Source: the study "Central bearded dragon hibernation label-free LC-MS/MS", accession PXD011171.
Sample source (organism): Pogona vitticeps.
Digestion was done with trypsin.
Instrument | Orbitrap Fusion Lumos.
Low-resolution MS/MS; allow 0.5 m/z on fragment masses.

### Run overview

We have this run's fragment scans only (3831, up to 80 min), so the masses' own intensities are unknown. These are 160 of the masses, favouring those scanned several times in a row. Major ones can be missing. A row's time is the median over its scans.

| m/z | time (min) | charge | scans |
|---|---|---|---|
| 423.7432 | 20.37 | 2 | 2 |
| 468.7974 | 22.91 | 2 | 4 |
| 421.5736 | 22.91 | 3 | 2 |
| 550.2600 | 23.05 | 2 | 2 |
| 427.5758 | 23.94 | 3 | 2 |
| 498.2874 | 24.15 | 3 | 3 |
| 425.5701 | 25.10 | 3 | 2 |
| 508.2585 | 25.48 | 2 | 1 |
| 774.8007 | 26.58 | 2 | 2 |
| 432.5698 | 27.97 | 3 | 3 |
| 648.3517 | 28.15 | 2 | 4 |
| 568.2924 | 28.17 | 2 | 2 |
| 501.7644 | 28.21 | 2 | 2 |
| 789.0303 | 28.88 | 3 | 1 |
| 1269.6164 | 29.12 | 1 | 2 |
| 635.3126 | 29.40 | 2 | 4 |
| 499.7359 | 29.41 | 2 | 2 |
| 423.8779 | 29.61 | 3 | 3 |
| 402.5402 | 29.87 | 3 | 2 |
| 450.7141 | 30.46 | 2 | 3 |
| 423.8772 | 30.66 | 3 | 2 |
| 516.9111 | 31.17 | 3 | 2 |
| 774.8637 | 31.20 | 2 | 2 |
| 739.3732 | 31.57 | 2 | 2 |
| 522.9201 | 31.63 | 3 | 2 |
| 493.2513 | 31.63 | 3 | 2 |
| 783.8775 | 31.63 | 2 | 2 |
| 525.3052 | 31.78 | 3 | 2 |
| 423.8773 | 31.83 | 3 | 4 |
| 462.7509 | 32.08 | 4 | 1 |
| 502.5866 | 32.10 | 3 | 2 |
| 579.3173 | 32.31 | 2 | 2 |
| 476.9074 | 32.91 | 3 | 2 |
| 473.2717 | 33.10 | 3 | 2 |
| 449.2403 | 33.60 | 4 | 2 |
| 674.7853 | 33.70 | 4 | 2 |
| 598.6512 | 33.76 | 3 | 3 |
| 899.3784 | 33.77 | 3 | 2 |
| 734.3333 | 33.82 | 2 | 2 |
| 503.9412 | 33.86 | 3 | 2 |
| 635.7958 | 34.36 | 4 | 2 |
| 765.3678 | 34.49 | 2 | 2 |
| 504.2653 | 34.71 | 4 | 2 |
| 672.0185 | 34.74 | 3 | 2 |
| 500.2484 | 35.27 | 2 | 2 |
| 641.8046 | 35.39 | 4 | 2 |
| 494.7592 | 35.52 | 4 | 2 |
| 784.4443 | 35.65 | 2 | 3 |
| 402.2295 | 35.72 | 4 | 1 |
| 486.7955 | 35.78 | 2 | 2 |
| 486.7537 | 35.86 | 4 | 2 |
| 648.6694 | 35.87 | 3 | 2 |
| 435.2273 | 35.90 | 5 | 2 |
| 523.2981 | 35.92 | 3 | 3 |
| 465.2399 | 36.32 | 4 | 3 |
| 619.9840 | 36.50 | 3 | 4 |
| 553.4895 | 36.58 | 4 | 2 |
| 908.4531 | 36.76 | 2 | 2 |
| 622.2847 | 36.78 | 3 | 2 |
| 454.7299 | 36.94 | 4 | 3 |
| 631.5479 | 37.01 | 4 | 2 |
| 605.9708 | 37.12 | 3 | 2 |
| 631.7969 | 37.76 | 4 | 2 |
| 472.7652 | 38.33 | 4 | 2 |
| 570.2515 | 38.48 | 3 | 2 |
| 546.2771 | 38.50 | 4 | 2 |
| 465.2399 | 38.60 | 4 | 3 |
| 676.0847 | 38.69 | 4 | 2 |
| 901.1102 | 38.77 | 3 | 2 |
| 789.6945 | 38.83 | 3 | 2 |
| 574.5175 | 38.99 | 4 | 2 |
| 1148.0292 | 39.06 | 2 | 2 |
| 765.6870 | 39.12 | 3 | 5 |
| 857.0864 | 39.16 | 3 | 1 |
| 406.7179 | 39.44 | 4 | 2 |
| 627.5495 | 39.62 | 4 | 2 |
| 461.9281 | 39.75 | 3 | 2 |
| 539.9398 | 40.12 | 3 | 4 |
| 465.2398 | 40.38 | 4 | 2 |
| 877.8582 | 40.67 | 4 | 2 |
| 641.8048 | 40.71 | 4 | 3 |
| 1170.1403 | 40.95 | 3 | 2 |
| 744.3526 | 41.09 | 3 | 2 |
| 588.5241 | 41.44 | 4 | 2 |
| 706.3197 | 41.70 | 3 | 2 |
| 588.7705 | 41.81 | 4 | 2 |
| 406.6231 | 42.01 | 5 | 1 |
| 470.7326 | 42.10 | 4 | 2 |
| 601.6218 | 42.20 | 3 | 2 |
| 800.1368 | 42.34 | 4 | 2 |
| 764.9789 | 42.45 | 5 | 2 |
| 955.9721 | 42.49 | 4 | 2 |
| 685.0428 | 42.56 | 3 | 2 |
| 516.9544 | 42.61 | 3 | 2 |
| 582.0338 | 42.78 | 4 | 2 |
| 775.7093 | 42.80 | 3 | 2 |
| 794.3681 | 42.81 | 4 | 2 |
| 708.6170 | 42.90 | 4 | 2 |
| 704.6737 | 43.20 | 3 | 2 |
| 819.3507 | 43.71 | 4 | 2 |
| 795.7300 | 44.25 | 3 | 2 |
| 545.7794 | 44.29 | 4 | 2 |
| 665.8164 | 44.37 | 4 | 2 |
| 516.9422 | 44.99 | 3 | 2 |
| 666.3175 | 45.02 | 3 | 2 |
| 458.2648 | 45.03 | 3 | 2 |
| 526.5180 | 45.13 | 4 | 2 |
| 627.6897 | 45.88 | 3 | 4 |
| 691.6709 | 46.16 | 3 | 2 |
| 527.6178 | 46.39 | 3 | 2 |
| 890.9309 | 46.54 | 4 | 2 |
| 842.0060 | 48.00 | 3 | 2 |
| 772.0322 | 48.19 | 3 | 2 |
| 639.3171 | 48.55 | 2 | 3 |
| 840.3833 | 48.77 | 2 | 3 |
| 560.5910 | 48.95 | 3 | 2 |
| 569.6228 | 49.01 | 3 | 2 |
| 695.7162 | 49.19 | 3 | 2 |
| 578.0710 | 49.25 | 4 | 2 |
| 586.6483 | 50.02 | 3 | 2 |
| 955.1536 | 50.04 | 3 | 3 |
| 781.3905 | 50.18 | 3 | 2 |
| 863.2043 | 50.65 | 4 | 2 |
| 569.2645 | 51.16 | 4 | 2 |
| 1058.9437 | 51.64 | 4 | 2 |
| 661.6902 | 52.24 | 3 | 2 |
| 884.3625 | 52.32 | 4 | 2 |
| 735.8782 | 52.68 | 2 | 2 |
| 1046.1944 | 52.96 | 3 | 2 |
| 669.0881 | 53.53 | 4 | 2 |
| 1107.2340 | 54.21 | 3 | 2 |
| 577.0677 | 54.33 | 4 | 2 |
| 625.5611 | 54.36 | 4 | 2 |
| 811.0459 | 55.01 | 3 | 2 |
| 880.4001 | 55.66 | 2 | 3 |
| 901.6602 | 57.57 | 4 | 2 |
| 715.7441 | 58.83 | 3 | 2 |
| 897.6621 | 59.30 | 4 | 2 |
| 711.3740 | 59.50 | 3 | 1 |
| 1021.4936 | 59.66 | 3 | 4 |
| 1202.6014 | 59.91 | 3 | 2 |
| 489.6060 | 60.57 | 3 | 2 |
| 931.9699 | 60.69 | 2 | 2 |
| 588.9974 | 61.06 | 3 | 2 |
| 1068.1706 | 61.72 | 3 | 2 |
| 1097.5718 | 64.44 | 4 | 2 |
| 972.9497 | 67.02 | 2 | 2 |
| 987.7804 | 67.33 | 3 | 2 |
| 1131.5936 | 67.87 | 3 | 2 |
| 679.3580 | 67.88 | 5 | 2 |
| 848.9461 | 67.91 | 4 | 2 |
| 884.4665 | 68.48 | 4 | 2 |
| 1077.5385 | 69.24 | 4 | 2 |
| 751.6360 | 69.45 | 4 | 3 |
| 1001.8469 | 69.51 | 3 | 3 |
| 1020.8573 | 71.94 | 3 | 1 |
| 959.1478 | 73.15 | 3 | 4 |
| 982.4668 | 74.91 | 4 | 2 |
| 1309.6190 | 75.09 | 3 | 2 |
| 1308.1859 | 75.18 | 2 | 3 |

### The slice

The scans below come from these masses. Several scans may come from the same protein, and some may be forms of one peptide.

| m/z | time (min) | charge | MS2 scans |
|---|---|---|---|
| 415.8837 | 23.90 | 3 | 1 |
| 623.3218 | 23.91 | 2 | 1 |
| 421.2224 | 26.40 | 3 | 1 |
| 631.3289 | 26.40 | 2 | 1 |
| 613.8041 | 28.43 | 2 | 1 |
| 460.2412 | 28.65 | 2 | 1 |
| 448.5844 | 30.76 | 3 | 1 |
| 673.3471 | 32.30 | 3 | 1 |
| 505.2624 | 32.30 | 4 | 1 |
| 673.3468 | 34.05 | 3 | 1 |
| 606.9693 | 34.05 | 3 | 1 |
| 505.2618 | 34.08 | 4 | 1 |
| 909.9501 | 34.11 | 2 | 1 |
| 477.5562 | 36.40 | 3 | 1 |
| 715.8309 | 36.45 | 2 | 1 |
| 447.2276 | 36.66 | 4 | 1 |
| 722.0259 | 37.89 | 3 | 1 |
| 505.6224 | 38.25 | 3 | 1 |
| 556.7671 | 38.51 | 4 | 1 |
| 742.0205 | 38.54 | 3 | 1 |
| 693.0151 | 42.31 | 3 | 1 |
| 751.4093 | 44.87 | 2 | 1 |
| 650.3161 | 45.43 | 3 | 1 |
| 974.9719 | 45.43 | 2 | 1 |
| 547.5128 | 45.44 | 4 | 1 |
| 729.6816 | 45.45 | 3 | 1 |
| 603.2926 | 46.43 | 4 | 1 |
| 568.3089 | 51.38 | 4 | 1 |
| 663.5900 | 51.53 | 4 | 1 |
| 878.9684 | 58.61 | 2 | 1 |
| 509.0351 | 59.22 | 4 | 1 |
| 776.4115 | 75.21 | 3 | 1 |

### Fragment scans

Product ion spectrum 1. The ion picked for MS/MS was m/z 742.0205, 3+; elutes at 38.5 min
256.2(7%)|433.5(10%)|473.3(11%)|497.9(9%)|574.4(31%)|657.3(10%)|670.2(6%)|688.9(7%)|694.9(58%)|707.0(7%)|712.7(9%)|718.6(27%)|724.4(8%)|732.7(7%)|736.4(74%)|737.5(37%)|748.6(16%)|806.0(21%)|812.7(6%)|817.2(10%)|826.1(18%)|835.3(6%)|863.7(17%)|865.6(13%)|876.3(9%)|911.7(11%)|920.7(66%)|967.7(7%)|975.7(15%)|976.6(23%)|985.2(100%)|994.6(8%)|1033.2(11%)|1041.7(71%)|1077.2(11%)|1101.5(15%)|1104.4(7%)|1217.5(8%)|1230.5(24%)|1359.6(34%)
Match: AALENDDRSEEEKYTAVQR [99%]
Annotation:
985.2 y16(2+)
736.4 prec-H2O(3+)
1041.7 y17(2+)
920.7 y15(2+)
694.9 y17(3+)
1359.6 b12
574.4 y5
718.6 y18(3+)
1230.5 b11
806.0 y13(2+)
826.1 b14(2+)
863.7 y14(2+)
748.6 y12(2+)
1101.5 b10
865.6 y7
473.3 y4
1077.2 y18(2+)
911.7 y15-H2O(2+) or b16(2+)
657.3 y16(3+)
433.5 y7(2+)
817.2 b14-H2O(2+)
497.9 y8(2+)
712.7 y18-H2O(3+) or y18-NH3(3+)
876.3 b15(2+)
994.6 y8
256.2 b3
670.2 y11(2+)

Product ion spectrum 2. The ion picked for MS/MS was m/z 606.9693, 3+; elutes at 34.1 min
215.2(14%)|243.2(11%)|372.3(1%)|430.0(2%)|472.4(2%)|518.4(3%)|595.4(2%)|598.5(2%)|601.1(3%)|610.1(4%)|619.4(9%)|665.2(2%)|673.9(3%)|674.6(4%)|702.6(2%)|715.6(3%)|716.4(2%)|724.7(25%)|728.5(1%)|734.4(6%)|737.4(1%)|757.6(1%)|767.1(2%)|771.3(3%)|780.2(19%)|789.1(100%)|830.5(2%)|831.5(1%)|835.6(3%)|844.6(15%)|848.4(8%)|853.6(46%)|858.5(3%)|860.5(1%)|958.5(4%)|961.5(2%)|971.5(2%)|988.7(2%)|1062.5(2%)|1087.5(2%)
Match: LEETQRTLNDTNTQR [99%]
Annotation:
789.1 y13(2+)
853.6 y14(2+)
724.7 y12(2+)
780.2 y13-H2O(2+)
844.6 y14-H2O(2+)
215.2 a2
243.2 b2
619.4 y5
848.4 y7
734.4 y6
610.1 y10(2+)
673.9 y11(2+)
858.5 b7
715.6 y12-H2O(2+)
518.4 y4
1062.5 y9
971.5 b8

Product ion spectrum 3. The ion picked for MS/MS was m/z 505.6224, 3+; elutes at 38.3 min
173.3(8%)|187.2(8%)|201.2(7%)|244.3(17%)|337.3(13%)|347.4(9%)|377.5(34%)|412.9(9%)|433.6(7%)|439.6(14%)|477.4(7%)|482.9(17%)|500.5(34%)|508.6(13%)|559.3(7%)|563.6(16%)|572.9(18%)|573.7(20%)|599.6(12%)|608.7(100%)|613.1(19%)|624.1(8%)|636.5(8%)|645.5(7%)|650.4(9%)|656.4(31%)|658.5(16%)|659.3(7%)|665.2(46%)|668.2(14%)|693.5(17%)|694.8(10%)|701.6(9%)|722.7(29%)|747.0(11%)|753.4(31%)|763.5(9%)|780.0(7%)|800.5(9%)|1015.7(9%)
Match: ADIAESQVNKLKAK [98%]
Annotation:
608.7 y11(2+)
665.2 y12(2+)
722.7 y13(2+)
572.9 y10(2+)
508.6 y9(2+)
599.6 y11-H2O(2+)
1015.7 y9
701.6 y6
800.5 y7
187.2 b2
201.2 y2-NH3
559.3 a6
433.6 b12(3+)

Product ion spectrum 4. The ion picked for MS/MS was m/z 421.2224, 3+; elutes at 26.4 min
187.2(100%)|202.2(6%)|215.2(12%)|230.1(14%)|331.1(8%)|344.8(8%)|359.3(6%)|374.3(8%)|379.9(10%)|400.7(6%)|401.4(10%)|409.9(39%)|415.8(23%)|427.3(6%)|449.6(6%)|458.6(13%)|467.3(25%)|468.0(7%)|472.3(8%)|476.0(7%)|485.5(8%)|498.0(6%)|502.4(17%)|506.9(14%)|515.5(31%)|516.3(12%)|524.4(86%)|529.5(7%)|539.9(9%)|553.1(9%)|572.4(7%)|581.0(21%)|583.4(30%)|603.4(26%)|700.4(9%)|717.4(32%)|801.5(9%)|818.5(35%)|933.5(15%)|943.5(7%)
Match: TLNDTNTQRAK [99%]
Annotation:
187.2 a2
524.4 y9(2+)
409.9 y7(2+)
818.5 y7
717.4 y6
515.5 y9-H2O(2+)
603.4 y5
467.3 y8(2+)
581.0 y10(2+)
502.4 y4
933.5 y8
215.2 b2
801.5 y7-NH3
700.4 y6-NH3
374.3 y3
400.7 y7-H2O(2+)
359.3 y6(2+)
427.3 b4-NH3
202.2 y5(3+)

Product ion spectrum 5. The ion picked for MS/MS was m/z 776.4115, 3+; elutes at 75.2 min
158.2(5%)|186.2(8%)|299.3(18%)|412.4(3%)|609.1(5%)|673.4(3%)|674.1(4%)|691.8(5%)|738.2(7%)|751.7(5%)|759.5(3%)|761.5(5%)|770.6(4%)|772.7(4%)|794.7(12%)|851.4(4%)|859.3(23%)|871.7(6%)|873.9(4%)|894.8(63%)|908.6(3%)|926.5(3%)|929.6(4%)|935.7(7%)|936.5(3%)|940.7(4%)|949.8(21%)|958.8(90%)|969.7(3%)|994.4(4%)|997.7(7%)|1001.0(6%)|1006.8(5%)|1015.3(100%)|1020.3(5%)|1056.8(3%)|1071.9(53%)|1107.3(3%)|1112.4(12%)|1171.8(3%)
Match: NALLQAELEELRSVVEQTER [99%]
Annotation:
1015.3 y17(2+)
958.8 y16(2+)
894.8 y15(2+)
1071.9 y18(2+)
859.3 y14(2+)
949.8 y16-H2O(2+)
299.3 b3
794.7 y13(2+)
186.2 b2
738.2 y12(2+)
609.1 y10(2+)
761.5 y6
929.6 y8-H2O
770.6 prec-H2O(3+)
412.4 b4
673.4 y11(2+)
1107.3 y19(2+)

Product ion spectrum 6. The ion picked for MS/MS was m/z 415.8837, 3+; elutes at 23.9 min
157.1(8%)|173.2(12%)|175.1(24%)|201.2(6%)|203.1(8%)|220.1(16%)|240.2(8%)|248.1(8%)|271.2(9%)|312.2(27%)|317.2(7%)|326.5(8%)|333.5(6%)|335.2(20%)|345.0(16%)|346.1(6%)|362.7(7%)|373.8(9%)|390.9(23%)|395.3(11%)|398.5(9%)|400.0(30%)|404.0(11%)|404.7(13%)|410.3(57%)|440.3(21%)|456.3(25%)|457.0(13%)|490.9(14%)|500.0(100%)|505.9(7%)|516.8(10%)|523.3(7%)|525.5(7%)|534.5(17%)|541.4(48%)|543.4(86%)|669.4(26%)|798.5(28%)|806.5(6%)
Match: C[+57.0215]SSLEKTKHR [99%]
Annotation:
500.0 y8(2+)
543.4 y9(2+)
541.4 y4
400.0 y6(2+)
798.5 y6
312.2 y2
669.4 y5
456.3 y7(2+)
175.1 y1
390.9 y6-H2O(2+)
440.3 y3
335.2 b3 or y5(2+)
534.5 y9-H2O(2+)
220.1 a2
490.9 y8-H2O(2+)
404.0 b7(2+)
271.2 y4(2+)
248.1 b2
317.2 b3-H2O
523.3 y4-H2O
362.7 y9(3+)
333.5 y8(3+)
806.5 b7

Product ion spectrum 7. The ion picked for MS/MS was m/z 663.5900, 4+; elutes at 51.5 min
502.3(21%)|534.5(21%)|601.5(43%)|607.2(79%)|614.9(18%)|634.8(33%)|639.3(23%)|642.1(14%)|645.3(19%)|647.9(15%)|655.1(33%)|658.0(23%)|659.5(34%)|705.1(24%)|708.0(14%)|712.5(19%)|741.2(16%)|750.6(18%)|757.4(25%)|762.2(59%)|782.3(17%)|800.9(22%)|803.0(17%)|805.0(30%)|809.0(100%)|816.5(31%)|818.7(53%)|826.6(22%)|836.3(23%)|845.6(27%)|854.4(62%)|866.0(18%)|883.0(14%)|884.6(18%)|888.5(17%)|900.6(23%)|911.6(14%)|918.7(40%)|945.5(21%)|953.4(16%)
Match: VQHELDEAEERADIAESQVNKLK [99%]
Annotation:
809.0 y21(3+)
607.2 b5
854.4 b15(2+)
762.2 b13(2+)
818.7 b14(2+)
601.5 y5
918.7 b16(2+)
816.5 y7
800.9 y14(2+)
534.5 y14(3+)
945.5 y8
502.3 y4

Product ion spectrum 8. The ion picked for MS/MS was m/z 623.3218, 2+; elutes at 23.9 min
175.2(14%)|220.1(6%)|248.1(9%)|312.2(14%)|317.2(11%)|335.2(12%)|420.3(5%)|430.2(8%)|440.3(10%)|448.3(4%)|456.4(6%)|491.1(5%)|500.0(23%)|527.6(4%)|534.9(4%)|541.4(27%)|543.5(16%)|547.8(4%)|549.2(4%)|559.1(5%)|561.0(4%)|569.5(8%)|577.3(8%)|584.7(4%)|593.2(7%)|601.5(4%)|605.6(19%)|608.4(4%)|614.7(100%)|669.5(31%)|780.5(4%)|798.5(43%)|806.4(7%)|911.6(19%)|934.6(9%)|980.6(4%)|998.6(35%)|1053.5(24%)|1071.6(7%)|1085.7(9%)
Same neutral mass as scan 6, in a different charge state and at about the same time. Recurring here: scan 6's y2, y3, y4, y5, y6, y7(2+), y8(2+) and y9(2+).
Match: C[+57.0215]SSLEKTKHR [99%]
Annotation:
614.7 prec-H2O(2+)
798.5 y6
998.6 y8
669.5 y5
541.4 y4
1053.5 b9-H2O
500.0 y8(2+)
911.6 y7
543.5 y9(2+)
175.2 y1
312.2 y2
335.2 b3
317.2 b3-H2O
440.3 y3
248.1 b2
934.6 b8
1085.7 y9
430.2 b4-H2O
577.3 b5
806.4 b7
1071.6 b9
456.4 y7(2+)
220.1 a2
559.1 b5-H2O
420.3 a4
448.3 b4
780.5 y6-H2O
549.2 a5
980.6 y8-H2O

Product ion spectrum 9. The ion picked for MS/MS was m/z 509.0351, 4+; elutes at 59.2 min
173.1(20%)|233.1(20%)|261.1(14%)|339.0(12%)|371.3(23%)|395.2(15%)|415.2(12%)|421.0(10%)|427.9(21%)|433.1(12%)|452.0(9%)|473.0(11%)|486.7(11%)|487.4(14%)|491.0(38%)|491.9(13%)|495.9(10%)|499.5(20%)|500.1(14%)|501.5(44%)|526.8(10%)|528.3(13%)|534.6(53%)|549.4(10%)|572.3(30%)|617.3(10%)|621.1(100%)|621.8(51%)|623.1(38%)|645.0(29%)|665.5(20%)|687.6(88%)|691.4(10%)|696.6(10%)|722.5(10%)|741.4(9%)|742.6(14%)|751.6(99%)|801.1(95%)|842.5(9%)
Match: TAFIVKEFNELPAIERR [99%]
Annotation:
621.1 y15(3+)
751.6 y12(2+)
801.1 y13(2+)
687.6 y11(2+)
534.6 y13(3+)
501.5 y12(3+)
623.1 y10(2+)
572.3 y14(3+)
645.0 y16(3+)
371.3 y6(2+)
427.9 y7(2+)
173.1 b2
395.2 b7(2+)
415.2 b4-H2O
433.1 b4
549.4 y9(2+)
741.4 y6

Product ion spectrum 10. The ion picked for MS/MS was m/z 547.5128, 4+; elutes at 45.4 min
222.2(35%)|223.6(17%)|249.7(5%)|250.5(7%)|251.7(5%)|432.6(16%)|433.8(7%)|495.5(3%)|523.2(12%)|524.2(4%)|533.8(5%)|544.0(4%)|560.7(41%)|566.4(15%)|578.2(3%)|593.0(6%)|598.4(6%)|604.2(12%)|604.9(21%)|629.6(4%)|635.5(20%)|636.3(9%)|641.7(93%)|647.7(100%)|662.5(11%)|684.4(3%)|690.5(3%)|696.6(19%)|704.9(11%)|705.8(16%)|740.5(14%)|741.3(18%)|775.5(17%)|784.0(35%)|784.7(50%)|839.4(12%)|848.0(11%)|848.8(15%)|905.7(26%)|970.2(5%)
Match: TFEDQSADYRAKLEETQR [99%]
Annotation:
647.7 y10(2+)
784.0 y13(2+)
905.7 y15(2+)
775.5 y6
740.5 y12(2+)
604.2 b5-NH3 or y15(3+)
523.2 y13(3+)
839.4 y14-NH3(2+) or y14-H2O(2+)
662.5 y5
704.9 y11(2+)
848.0 y14(2+)
970.2 y16(2+)

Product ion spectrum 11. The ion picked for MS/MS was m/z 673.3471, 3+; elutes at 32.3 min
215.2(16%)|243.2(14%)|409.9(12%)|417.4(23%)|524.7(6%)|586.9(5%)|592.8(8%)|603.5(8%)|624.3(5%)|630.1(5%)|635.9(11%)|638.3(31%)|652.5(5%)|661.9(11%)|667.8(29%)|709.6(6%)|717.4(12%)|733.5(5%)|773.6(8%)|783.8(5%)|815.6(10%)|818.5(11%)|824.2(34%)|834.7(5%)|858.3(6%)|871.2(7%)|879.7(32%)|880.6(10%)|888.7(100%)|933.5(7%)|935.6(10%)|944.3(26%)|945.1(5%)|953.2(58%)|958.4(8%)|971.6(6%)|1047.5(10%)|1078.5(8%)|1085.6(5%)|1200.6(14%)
Against scan 2, the neutral mass is about 199.13 Da heavier. The peaks in common include that scan's b2 and b8. Moved by the same mass, divided by the ion's charge: scan 2's y4 to 717.4 (y6 here), y5 to 818.5 (y7 here), y6 to 933.5 (y8 here), y7 to 1047.5 (y9 here), y10(2+) to 709.6 (y12(2+) here).
Match: LEETQRTLNDTNTQRAK [99%]
Annotation:
888.7 y15(2+)
953.2 y16(2+)
824.2 y14(2+)
879.7 y15-H2O(2+)
944.3 y16-H2O(2+)
215.2 a2
243.2 b2
1200.6 b10
409.9 y7(2+)
717.4 y6
635.9 y16(3+)
818.5 y7
1047.5 y9
773.6 y13(2+)
603.5 y5
933.5 y8
971.6 b8
709.6 y12(2+)
1085.6 b9

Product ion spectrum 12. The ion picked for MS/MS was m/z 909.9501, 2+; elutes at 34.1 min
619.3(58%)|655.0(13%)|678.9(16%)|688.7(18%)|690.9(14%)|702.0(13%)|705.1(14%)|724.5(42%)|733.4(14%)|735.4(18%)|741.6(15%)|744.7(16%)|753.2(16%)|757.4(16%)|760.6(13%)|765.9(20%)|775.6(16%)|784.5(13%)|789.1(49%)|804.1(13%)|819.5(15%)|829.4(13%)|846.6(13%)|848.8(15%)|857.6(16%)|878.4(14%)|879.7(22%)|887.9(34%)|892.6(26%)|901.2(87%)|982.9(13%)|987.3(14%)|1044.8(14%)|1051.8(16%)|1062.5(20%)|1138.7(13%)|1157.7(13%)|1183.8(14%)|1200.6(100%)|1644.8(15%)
Same neutral mass as scan 2, in a different charge state and at about the same time. Recurring here: that scan's y5, y9, y12(2+) and y13(2+).
Match: LEETQRTLNDTNTQR [90%]
Annotation:
1200.6 b10
901.2 prec-H2O(2+)
619.3 y5
789.1 y13(2+)
724.5 y12(2+)
1062.5 y9
757.4 b6
1644.8 b14

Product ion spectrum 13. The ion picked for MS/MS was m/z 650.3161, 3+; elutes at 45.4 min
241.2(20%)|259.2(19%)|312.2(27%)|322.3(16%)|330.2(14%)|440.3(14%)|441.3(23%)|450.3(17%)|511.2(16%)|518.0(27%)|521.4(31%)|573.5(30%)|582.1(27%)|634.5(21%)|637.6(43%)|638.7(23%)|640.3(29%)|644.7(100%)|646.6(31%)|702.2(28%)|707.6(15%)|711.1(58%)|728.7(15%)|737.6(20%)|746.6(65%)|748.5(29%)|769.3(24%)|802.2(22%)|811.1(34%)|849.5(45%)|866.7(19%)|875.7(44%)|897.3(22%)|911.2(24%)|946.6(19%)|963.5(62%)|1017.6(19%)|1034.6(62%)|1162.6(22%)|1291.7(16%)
Match: QAEEAEEQANTNLAKFR [99%]
Annotation:
644.7 prec-H2O(3+)
746.6 y13(2+)
963.5 y8
1034.6 y9
711.1 y12(2+)
849.5 y7
875.7 y15(2+)
811.1 y14(2+)
646.6 y11(2+)
521.4 y4
748.5 y6
640.3 b6-H2O
518.0 y9(2+)
582.1 y10(2+)
312.2 b3-NH3
769.3 b7-H2O
911.2 y16(2+)
441.3 b4-NH3
897.3 b8-H2O
1162.6 y10
634.5 y5
737.6 y13-H2O(2+)
1017.6 y9-NH3
946.6 y8-NH3
450.3 y3
322.3 y2 or y8(3+)
511.2 b5-H2O
1291.7 y11
440.3 b4-H2O

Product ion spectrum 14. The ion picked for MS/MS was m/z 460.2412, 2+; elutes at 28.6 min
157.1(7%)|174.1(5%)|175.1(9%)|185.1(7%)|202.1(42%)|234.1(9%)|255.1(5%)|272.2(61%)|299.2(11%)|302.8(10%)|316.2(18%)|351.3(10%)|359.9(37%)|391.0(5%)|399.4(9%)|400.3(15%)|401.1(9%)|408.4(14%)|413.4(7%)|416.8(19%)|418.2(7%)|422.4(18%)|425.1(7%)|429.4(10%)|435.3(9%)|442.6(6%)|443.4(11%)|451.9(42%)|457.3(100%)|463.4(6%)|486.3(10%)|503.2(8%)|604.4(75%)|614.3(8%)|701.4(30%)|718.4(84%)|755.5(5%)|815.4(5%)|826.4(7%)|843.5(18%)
Match: SNNFGKPR [99%]
Annotation:
457.3 y4
718.4 y6
604.4 y5
272.2 y2
202.1 b2
359.9 y6(2+)
701.4 y6-NH3
416.8 y7(2+)
316.2 b3
400.3 y3
299.2 b3-NH3
302.8 y5(2+)
175.1 y1
503.2 b5-NH3
185.1 b2-NH3
157.1 y1-H2O
463.4 b4
255.1 y2-NH3
174.1 a2
815.4 y7-NH3

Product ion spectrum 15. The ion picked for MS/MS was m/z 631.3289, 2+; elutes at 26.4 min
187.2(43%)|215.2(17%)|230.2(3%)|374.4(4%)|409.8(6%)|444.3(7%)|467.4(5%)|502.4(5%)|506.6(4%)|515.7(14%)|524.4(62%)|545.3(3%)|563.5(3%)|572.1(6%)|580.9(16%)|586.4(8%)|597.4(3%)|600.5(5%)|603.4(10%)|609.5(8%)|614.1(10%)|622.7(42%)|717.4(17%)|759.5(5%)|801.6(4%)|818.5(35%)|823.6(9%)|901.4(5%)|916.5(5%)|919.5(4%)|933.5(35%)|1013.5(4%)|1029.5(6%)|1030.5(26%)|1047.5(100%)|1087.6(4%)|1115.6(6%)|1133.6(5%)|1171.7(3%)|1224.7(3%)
Same neutral mass as scan 4, in a different charge state and at about the same time. Shared peaks include scan 4's y5, y6, y7, y7(2+), y8, y8(2+), y9(2+) and y10(2+).
Match: TLNDTNTQRAK [99%]
Annotation:
1047.5 y9
524.4 y9(2+)
187.2 a2
622.7 prec-H2O(2+)
818.5 y7
933.5 y8
1030.5 y9-NH3
215.2 b2
717.4 y6
580.9 y10(2+)
515.7 y9-H2O(2+) or y9-NH3(2+)
603.4 y5
586.4 y5-NH3
444.3 b4
1029.5 y9-H2O
409.8 y7(2+)
1115.6 b10
502.4 y4
916.5 y8-NH3
467.4 y8(2+)
374.4 y3
1087.6 a10
801.6 y7-NH3
545.3 b5

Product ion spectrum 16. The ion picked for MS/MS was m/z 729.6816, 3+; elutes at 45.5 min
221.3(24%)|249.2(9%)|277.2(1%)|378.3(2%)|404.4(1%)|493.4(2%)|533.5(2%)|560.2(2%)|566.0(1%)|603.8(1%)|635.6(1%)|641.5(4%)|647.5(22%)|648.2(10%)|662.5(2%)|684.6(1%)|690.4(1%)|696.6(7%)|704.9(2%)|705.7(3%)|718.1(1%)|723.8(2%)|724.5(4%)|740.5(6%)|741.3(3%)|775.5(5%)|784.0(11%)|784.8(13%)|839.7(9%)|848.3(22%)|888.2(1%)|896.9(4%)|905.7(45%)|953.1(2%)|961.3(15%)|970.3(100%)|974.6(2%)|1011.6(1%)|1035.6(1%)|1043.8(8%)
Same neutral mass as scan 10, in a different charge state and at about the same time. Recurring here: that scan's y5, y6, y11(2+), y12(2+), y13(2+), y14(2+), y15(2+) and y16(2+).
Match: TFEDQSADYRAKLEETQR [99%]
Annotation:
970.3 y16(2+)
905.7 y15(2+)
221.3 a2
647.5 y10(2+) or y16(3+)
848.3 y14(2+)
961.3 y16-H2O(2+)
784.0 y13(2+)
249.2 b2
1043.8 y17(2+)
740.5 y12(2+)
775.5 y6
723.8 prec-H2O(3+)
974.6 y8
704.9 y11(2+)
662.5 y5

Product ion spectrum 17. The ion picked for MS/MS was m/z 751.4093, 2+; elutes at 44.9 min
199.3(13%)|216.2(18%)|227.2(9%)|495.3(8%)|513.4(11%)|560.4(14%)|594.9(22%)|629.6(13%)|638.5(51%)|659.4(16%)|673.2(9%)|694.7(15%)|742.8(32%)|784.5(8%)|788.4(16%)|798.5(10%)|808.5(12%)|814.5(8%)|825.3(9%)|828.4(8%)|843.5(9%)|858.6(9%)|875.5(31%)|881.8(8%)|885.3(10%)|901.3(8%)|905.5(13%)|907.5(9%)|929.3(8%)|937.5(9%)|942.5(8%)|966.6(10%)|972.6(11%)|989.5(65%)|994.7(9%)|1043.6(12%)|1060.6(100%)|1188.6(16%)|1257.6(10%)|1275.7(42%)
Match: LLSKANSEVAQWR [99%]
Annotation:
1060.6 y9
989.5 y8
638.5 y11(2+)
1275.7 y11
742.8 prec-H2O(2+)
875.5 y7
594.9 y10(2+)
659.4 y5
788.4 y6
1188.6 y10
560.4 y4
199.3 a2
1043.6 y9-NH3
972.6 y8-NH3
513.4 b5
1257.6 y11-H2O
843.5 b8
227.2 b2
942.5 b9
495.3 b5-H2O

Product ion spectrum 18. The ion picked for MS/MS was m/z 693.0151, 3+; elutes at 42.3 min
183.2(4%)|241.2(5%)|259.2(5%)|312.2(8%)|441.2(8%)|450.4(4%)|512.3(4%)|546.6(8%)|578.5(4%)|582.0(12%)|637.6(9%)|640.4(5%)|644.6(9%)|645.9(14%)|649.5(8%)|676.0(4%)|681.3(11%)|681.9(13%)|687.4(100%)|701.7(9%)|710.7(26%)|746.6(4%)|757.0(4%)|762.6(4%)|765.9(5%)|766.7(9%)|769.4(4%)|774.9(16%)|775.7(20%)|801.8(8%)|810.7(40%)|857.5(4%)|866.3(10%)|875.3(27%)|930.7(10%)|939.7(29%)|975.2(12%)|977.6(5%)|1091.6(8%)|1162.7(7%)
Compared with scan 13, this peptide measures about 128.10 Da heavier. Shifted by that mass: scan 13's y3 to 578.5 (y4 here), y5 to 762.6 (y6 here), y7 to 977.6 (y8 here), y8 to 1091.6 (y9 here), y9 to 1162.7 (y10 here).
Match: QAEEAEEQANTNLAKFRK [99%]
Annotation:
687.4 prec-H2O(3+)
810.7 y14(2+)
939.7 y16(2+)
875.3 y15(2+)
710.7 y12(2+)
774.9 y13(2+)
645.9 y11(2+)
582.0 y10(2+)
975.2 y17(2+)
866.3 y15-H2O(2+) or y15-NH3(2+)
930.7 y16-H2O(2+)
701.7 y12-H2O(2+) or y12-NH3(2+)
644.6 b17(3+) or y17-H2O(3+)
1091.6 y9
801.8 y14-H2O(2+) or y14-NH3(2+)
312.2 b3-NH3
441.2 b4-NH3
546.6 y9(2+)
1162.7 y10
977.6 y8
765.9 y13-H2O(2+)
640.4 b6-H2O
769.4 b7-H2O
512.3 b5-NH3
762.6 y6
450.4 y3
578.5 y4

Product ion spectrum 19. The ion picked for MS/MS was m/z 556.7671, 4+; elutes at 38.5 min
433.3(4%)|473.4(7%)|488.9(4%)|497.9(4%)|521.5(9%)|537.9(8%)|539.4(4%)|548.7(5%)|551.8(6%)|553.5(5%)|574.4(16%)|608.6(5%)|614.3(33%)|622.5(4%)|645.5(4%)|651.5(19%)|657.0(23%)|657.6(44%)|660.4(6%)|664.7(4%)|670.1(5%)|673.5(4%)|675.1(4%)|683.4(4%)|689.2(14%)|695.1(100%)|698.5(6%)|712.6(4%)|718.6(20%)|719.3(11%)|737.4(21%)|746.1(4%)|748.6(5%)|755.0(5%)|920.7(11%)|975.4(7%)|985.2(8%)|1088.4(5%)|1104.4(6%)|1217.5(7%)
Same neutral mass as scan 1, at another charge and at about the same time. Recurring here: that scan's y7(2+), y8(2+), y12(2+), y15(2+), y16(2+), y16(3+), y17(3+) and y18(3+).
Match: AALENDDRSEEEKYTAVQR [99%]
Annotation:
695.1 y17(3+)
614.3 b6 or y15(3+)
657.0 y16(3+)
737.4 y6
718.6 y18(3+)
574.4 y5
920.7 y15(2+)
537.9 y13(3+)
985.2 y16(2+)
473.4 y4
748.6 y12(2+)
497.9 y8(2+)
433.3 y7(2+)

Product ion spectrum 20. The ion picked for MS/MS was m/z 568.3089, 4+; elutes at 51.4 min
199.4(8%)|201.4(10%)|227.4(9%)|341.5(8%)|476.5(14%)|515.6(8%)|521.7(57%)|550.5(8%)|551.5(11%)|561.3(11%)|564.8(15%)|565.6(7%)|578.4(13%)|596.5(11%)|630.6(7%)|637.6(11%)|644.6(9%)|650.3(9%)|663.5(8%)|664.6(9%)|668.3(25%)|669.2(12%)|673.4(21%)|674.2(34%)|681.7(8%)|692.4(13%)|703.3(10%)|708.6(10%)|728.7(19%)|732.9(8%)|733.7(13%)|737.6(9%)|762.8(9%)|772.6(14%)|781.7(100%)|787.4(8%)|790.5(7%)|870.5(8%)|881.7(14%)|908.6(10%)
Match: ILNPASIPEGQFIDSRKGAEK [90%]
Annotation:
781.7 y14(2+)
521.7 y14(3+)
668.3 y12(2+)
772.6 y14-H2O(2+)
881.7 y16(2+)
692.4 b7-NH3
596.5 b6
227.4 b2
732.9 y13(2+)

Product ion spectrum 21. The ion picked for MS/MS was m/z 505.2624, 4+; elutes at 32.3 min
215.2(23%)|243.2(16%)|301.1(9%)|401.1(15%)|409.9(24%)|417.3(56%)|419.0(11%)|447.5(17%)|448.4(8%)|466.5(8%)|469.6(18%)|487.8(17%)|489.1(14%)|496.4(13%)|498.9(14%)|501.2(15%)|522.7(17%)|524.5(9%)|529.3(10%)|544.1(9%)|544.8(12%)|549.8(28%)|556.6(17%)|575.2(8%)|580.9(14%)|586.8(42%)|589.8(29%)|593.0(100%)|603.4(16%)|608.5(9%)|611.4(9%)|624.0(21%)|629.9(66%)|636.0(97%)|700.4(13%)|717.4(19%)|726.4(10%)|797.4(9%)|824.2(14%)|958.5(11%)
Same neutral mass as scan 11, at another charge and at about the same time. The peaks in common include scan 11's b2, y5, y6, y7(2+), y14(2+) and y16(3+).
Match: LEETQRTLNDTNTQRAK [99%]
Annotation:
593.0 y15(3+)
636.0 y16(3+)
629.9 y16-H2O(3+)
586.8 y15-H2O(3+)
549.8 y14(3+)
409.9 y7(2+)
215.2 a2
717.4 y6
243.2 b2
603.4 y5
580.9 y10(2+)
824.2 y14(2+)
700.4 y6-NH3 or y12-H2O(2+)
524.5 y9(2+)

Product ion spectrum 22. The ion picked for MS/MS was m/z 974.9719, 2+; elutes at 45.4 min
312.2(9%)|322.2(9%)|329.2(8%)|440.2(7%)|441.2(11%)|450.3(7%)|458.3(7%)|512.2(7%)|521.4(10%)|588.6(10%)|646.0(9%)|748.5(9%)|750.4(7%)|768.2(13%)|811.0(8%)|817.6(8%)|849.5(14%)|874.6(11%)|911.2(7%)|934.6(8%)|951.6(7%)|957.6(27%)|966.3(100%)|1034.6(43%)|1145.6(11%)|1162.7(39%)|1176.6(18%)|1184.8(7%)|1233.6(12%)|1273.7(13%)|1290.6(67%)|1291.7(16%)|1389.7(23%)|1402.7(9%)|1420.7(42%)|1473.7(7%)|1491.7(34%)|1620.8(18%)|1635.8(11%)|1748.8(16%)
Same neutral mass as scan 13, in a different charge state and at about the same time. Recurring here: scan 13's y4, y6, y7, y9, y10, y11, y14(2+) and y16(2+).
Match: QAEEAEEQANTNLAKFR [99%]
Annotation:
966.3 prec-H2O(2+)
1034.6 y9
1420.7 y12
1162.7 y10
1491.7 y13
1620.8 y14
1291.7 y11
849.5 y7
1273.7 y11-H2O
441.2 b4-NH3
1145.6 y10-NH3
521.4 y4
748.5 y6
322.2 y2
1402.7 y12-H2O
312.2 b3-NH3
811.0 y14(2+)
329.2 b3
512.2 b5-NH3
450.3 y3
458.3 b4
911.2 y16(2+)
1473.7 y13-H2O
440.2 b4-H2O

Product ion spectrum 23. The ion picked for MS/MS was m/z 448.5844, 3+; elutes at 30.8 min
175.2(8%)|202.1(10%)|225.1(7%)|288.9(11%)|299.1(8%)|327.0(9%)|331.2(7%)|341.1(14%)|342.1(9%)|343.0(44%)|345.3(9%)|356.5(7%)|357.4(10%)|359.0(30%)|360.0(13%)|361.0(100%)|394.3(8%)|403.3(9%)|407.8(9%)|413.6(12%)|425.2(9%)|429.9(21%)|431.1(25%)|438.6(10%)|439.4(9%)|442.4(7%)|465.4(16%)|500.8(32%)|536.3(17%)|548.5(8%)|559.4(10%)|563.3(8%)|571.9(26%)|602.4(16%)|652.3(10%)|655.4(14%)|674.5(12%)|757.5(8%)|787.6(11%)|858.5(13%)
Match: SNAAAAALDKKQR [99%]
Annotation:
500.8 y9(2+)
571.9 y11(2+)
429.9 y7(2+)
536.3 y10(2+)
465.4 y8(2+)
858.5 y7
674.5 y5
787.6 y6
559.4 y4
202.1 b2
652.3 b8-H2O
175.2 y1
757.5 a9
394.3 y6(2+)

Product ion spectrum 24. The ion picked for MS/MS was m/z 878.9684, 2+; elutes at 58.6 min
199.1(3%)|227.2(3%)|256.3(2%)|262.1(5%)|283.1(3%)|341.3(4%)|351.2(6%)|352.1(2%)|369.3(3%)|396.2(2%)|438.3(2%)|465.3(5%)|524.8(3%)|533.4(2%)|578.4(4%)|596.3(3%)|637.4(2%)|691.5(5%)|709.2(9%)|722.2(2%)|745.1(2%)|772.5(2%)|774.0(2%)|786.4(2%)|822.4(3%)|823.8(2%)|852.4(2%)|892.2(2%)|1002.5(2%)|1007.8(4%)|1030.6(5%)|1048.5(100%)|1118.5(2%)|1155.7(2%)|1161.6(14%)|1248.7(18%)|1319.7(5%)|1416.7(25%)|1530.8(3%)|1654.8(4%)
Relative to scan 20, the neutral mass is about 513.28 Da lighter. The peaks in common include scan 20's b2 and b6. Moved by the same mass, divided by the ion's charge: scan 20's y14(2+) to 524.8 (y9(2+) here).
Match: ILNPASIPEGQFIDSR [99%]
Annotation:
1048.5 y9
1416.7 y13
1248.7 y11
1161.6 y10
709.2 y13(2+)
262.1 y2
1319.7 y12
691.5 b7-H2O
1030.6 y9-H2O
341.3 b3
578.4 b6-H2O
822.4 y7
227.2 b2
1530.8 y14
596.3 b6
524.8 y9(2+)
199.1 a2
637.4 y5
438.3 b4

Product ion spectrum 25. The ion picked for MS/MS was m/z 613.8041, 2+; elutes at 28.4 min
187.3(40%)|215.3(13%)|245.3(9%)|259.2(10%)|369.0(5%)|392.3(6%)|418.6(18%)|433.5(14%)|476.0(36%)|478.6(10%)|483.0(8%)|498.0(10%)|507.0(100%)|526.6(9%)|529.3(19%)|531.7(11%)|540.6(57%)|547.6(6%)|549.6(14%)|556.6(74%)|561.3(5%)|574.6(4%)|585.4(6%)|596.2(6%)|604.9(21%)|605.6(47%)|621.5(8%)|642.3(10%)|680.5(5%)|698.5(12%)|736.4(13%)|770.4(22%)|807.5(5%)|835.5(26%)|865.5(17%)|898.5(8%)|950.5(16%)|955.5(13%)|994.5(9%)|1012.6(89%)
Match: DVGGKKLHDEE [99%]
Annotation:
507.0 y9(2+)
1012.6 y9
556.6 y10(2+)
540.6 b10(2+)
187.3 a2
476.0 b9(2+)
835.5 b8
770.4 y6
604.9 prec-H2O(2+)
529.3 y4
950.5 b9
955.5 y8
215.3 b2
698.5 b7
478.6 y8(2+)
259.2 y2-H2O
642.3 y5
498.0 y9-H2O(2+)
994.5 y9-H2O
898.5 y7
585.4 b6
392.3 y3
680.5 b7-H2O
807.5 a8

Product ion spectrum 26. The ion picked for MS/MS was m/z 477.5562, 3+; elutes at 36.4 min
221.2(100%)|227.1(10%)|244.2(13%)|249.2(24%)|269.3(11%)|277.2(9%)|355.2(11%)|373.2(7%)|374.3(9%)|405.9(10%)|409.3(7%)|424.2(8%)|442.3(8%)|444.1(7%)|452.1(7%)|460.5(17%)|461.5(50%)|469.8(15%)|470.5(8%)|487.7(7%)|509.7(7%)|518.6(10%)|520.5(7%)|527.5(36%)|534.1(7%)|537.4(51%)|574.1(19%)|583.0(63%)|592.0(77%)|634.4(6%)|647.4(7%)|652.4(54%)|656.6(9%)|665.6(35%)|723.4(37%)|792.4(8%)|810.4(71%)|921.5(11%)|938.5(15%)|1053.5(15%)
Relative to scan 10, the neutral mass is about 756.38 Da lighter. Moved by the same mass, divided by the ion's charge: scan 10's y10(2+) to 269.3 (y4(2+) here), y13(2+) to 405.9 (y7(2+) here), y14(2+) to 469.8 (y8(2+) here), y15(2+) to 527.5 (y9(2+) here), y16(2+) to 592.0 (y10(2+) here).
Match: TFEDQSADYRAK [99%]
Annotation:
221.2 a2
592.0 y10(2+)
810.4 y7
652.4 y5
537.4 y4
723.4 y6
527.5 y9(2+)
665.6 y11(2+)
249.2 b2
938.5 y8
469.8 y8(2+)
1053.5 y9
921.5 y8-NH3
269.3 y4(2+)
405.9 y7(2+)
656.6 y11-H2O(2+)
374.3 y3
792.4 y7-H2O
444.1 y11(3+)

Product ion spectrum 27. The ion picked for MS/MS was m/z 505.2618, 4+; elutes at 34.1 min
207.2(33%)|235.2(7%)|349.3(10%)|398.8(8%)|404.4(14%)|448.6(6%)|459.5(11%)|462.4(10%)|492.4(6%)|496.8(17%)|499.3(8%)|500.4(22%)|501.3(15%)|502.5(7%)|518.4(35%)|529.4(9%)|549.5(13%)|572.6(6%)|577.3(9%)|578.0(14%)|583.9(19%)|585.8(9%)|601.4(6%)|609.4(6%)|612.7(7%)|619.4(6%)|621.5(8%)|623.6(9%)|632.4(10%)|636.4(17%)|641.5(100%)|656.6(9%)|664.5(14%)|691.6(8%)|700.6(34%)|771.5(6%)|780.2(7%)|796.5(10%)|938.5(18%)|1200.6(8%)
Match: AKLEETQRTLNDTNTQR [90%]
Annotation:
518.4 y4
700.6 b12(2+)
938.5 b8-H2O
404.4 y3
585.8 b10(2+)
529.4 b9(2+)
1200.6 y10-H2O
691.6 b12-H2O(2+)
619.4 y5
572.6 b15(3+)

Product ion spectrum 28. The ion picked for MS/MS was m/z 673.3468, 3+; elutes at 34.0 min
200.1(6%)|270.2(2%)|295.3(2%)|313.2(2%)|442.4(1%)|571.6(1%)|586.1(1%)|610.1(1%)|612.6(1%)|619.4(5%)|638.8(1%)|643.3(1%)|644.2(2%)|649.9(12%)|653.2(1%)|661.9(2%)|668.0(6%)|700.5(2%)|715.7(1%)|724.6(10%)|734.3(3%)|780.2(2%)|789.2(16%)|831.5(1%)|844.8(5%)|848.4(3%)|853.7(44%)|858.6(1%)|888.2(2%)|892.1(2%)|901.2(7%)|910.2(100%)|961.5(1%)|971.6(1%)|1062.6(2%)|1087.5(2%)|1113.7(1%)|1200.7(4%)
Against scan 2, this peptide measures about 199.13 Da heavier. The peaks in common include that scan's y5, y6, y7, y9, y12(2+), y13(2+) and y14(2+).
Match: AKLEETQRTLNDTNTQR [99%]
Annotation:
910.2 y15(2+)
853.7 y14(2+)
789.2 y13(2+)
649.9 y16(3+)
724.6 y12(2+)
200.1 b2
619.4 y5
1200.7 y10-H2O
848.4 y7
734.3 y6
313.2 b3
295.3 b3-H2O
700.5 b12(2+)
1062.6 y9
961.5 y8

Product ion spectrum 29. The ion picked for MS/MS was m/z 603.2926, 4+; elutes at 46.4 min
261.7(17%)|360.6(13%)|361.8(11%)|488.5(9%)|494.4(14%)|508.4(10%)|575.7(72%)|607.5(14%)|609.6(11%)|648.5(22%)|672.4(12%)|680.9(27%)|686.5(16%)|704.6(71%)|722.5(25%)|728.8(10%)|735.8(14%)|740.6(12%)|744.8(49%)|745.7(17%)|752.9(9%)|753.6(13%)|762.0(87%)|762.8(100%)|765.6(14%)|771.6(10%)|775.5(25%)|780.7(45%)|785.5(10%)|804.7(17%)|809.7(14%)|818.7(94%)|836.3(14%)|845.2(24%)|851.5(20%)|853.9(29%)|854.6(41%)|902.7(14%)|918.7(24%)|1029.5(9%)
Relative to scan 7, the neutral mass is about 241.19 Da lighter. Shared peaks include that scan's b5, b13(2+), b14(2+) and b16(2+). Moved by the same mass, divided by the ion's charge: that scan's y5 to 360.6 (y3 here), y7 to 575.7 (y5 here), y8 to 704.6 (y6 here), y21(3+) to 728.8 (y19(3+) here).
Match: VQHELDEAEERADIAESQVNK [99%]
Annotation:
818.7 b14(2+)
762.0 b13(2+)
575.7 y5
704.6 y6
744.8 y13(2+)
780.7 y14(2+)
775.5 y7
722.5 b6
918.7 b16(2+)
845.2 y15(2+) or b15-H2O(2+)
851.5 b7
686.5 y6-H2O
902.7 y16(2+)
494.4 b4
809.7 b14-H2O(2+)
607.5 b5
360.6 y3
361.8 b6(2+)
728.8 y19(3+)
488.5 y4

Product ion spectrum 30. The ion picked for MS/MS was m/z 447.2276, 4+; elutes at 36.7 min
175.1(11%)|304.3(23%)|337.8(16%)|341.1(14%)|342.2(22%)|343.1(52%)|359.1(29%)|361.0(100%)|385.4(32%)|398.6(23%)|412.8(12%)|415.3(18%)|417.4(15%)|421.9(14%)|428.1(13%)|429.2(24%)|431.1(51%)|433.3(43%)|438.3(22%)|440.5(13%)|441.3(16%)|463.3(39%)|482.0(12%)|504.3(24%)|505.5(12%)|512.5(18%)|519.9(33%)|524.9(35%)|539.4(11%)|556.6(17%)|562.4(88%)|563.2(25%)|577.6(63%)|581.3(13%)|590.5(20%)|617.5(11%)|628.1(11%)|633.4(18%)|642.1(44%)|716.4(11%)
Match: FRKVQHELDEAEER [99%]
Annotation:
577.6 b9(2+)
431.1 y7(2+)
642.1 b10(2+)
433.3 y3
463.3 b7(2+)
519.9 b8(2+)
385.4 b9(3+)
504.3 y4
304.3 y2 or b2
415.3 y3-H2O or b3-NH3
633.4 y5
175.1 y1

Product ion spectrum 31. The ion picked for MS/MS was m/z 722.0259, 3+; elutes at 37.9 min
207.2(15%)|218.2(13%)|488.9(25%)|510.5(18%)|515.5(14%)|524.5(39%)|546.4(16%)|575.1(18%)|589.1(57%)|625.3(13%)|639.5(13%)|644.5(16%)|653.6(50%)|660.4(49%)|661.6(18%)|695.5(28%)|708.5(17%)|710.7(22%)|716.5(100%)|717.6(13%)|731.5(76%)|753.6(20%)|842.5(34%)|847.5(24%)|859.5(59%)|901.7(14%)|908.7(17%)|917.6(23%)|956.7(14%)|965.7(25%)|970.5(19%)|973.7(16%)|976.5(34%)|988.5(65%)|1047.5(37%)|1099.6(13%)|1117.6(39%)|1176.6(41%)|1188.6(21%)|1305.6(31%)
Match: AYKRQAEEAEEQANTNLAK [99%]
Annotation:
731.5 y7
988.5 y9
859.5 y8
589.1 b10(2+)
653.6 b11(2+)
660.4 y6
1176.6 b10
524.5 b9(2+)
1117.6 y10
976.5 b8
1305.6 b11
965.7 y17(2+)
488.9 b8(2+)
847.5 b7
917.6 b16(2+)
1188.6 y11
970.5 y9-H2O
661.6 y6 isotope
908.7 b16-H2O(2+)
708.5 b12-H2O(2+)
546.4 y5
644.5 b11-H2O(2+)
207.2 a2
901.7 y16(2+)
515.5 b9-H2O(2+)
956.7 y17-H2O(2+)
218.2 y2
1099.6 y10-H2O

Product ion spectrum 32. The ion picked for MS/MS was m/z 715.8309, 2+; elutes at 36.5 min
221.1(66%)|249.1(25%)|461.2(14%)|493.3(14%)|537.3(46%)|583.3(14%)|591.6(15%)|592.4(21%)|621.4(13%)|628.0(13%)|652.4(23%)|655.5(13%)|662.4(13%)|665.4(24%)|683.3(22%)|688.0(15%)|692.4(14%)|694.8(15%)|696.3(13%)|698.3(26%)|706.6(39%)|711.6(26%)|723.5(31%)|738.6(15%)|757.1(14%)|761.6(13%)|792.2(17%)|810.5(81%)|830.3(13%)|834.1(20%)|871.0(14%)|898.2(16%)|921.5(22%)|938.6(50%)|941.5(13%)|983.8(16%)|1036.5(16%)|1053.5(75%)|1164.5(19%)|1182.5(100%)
The same neutral mass as scan 26, at another charge and at about the same time. The peaks in common include that scan's b2, y4, y5, y6, y7, y8, y9 and y11(2+).
Match: TFEDQSADYRAK [99%]
Annotation:
1182.5 y10
810.5 y7
1053.5 y9
221.1 a2
938.6 y8
537.3 y4
706.6 prec-H2O(2+)
723.5 y6
249.1 b2
665.4 y11(2+)
652.4 y5
921.5 y8-NH3
1164.5 y10-H2O
1036.5 y9-NH3
493.3 b4
621.4 b5

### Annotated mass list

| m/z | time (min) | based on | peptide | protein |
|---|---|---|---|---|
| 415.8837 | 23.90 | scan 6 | C[+57.0215]SSLEKTKHR | Myosin-6 (A0ABM5EJ37) |
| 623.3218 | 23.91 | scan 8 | C[+57.0215]SSLEKTKHR | Myosin-6 (A0ABM5EJ37) |
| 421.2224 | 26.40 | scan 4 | TLNDTNTQRAK | Myosin-6 (A0ABM5EJ37) |
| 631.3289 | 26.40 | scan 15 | TLNDTNTQRAK | Myosin-6 (A0ABM5EJ37) |
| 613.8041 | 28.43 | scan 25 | DVGGKKLHDEE | Myosin-6 (A0ABM5EJ37) |
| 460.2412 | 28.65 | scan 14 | SNNFGKPR | Myosin-6 (A0ABM5EJ37) |
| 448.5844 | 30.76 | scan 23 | SNAAAAALDKKQR | Myosin-6 (A0ABM5EJ37) |
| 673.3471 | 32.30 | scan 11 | LEETQRTLNDTNTQRAK | Myosin-6 (A0ABM5EJ37) |
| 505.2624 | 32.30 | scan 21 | LEETQRTLNDTNTQRAK | Myosin-6 (A0ABM5EJ37) |
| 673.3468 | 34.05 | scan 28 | AKLEETQRTLNDTNTQR | Myosin-6 (A0ABM5EJ37) |
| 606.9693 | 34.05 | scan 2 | LEETQRTLNDTNTQR | Myosin-6 (A0ABM5EJ37) |
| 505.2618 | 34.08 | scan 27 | AKLEETQRTLNDTNTQR | Myosin-6 (A0ABM5EJ37) |
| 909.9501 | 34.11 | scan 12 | LEETQRTLNDTNTQR | Myosin-6 (A0ABM5EJ37) |
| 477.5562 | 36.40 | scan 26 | TFEDQSADYRAK | Myosin-6 (A0ABM5EJ37) |
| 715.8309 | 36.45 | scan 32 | TFEDQSADYRAK | Myosin-6 (A0ABM5EJ37) |
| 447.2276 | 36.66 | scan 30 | FRKVQHELDEAEER | Myosin-6 (A0ABM5EJ37) |
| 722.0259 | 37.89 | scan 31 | AYKRQAEEAEEQANTNLAK | Myosin-6 (A0ABM5EJ37) |
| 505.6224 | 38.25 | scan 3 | ADIAESQVNKLKAK | Myosin-6 (A0ABM5EJ37) |
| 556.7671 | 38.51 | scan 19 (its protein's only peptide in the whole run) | AALENDDRSEEEKYTAVQR | ATXN2 (rests on one peptide) |
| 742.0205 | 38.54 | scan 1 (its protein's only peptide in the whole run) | AALENDDRSEEEKYTAVQR | ATXN2 (rests on one peptide) |
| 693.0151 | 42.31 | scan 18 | QAEEAEEQANTNLAKFRK | Myosin-6 (A0ABM5EJ37) |
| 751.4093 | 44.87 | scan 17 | LLSKANSEVAQWR | Myosin-6 (A0ABM5EJ37) |
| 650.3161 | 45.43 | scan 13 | QAEEAEEQANTNLAKFR | Myosin-6 (A0ABM5EJ37) |
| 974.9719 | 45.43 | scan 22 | QAEEAEEQANTNLAKFR | Myosin-6 (A0ABM5EJ37) |
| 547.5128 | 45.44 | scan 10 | TFEDQSADYRAKLEETQR | Myosin-6 (A0ABM5EJ37) |
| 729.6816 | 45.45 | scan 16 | TFEDQSADYRAKLEETQR | Myosin-6 (A0ABM5EJ37) |
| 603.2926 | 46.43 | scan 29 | VQHELDEAEERADIAESQVNK | Myosin-6 (A0ABM5EJ37) |
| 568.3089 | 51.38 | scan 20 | ILNPASIPEGQFIDSRKGAEK | Myosin-6 (A0ABM5EJ37) |
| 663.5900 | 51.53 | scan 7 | VQHELDEAEERADIAESQVNKLK | Myosin-6 (A0ABM5EJ37) |
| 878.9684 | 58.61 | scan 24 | ILNPASIPEGQFIDSR | Myosin-6 (A0ABM5EJ37) |
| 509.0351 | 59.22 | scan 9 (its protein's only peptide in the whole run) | TAFIVKEFNELPAIERR | COL6A3 (rests on one peptide) |
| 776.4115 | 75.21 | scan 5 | NALLQAELEELRSVVEQTER | Myosin-6 (A0ABM5EJ37) |

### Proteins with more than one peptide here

- Scans 2, 3, 4, 5, 6, 7, 8, 10, 11, 12, 13, 14, 15, 16, 17, 18, 20, 21, 22, 23, 24, 25, 26, 27, 28, 29, 30, 31 and 32: 21 peptides of Myosin-6 (LOC110087834, A0ABM5EJ37). These scans cover residues 560-567, 726-746, 1253-1281, 1362-1374, 1413-1422, 1437-1449, 1680-1699, 1879-1925 and 1928-1938 of its 1938 residues.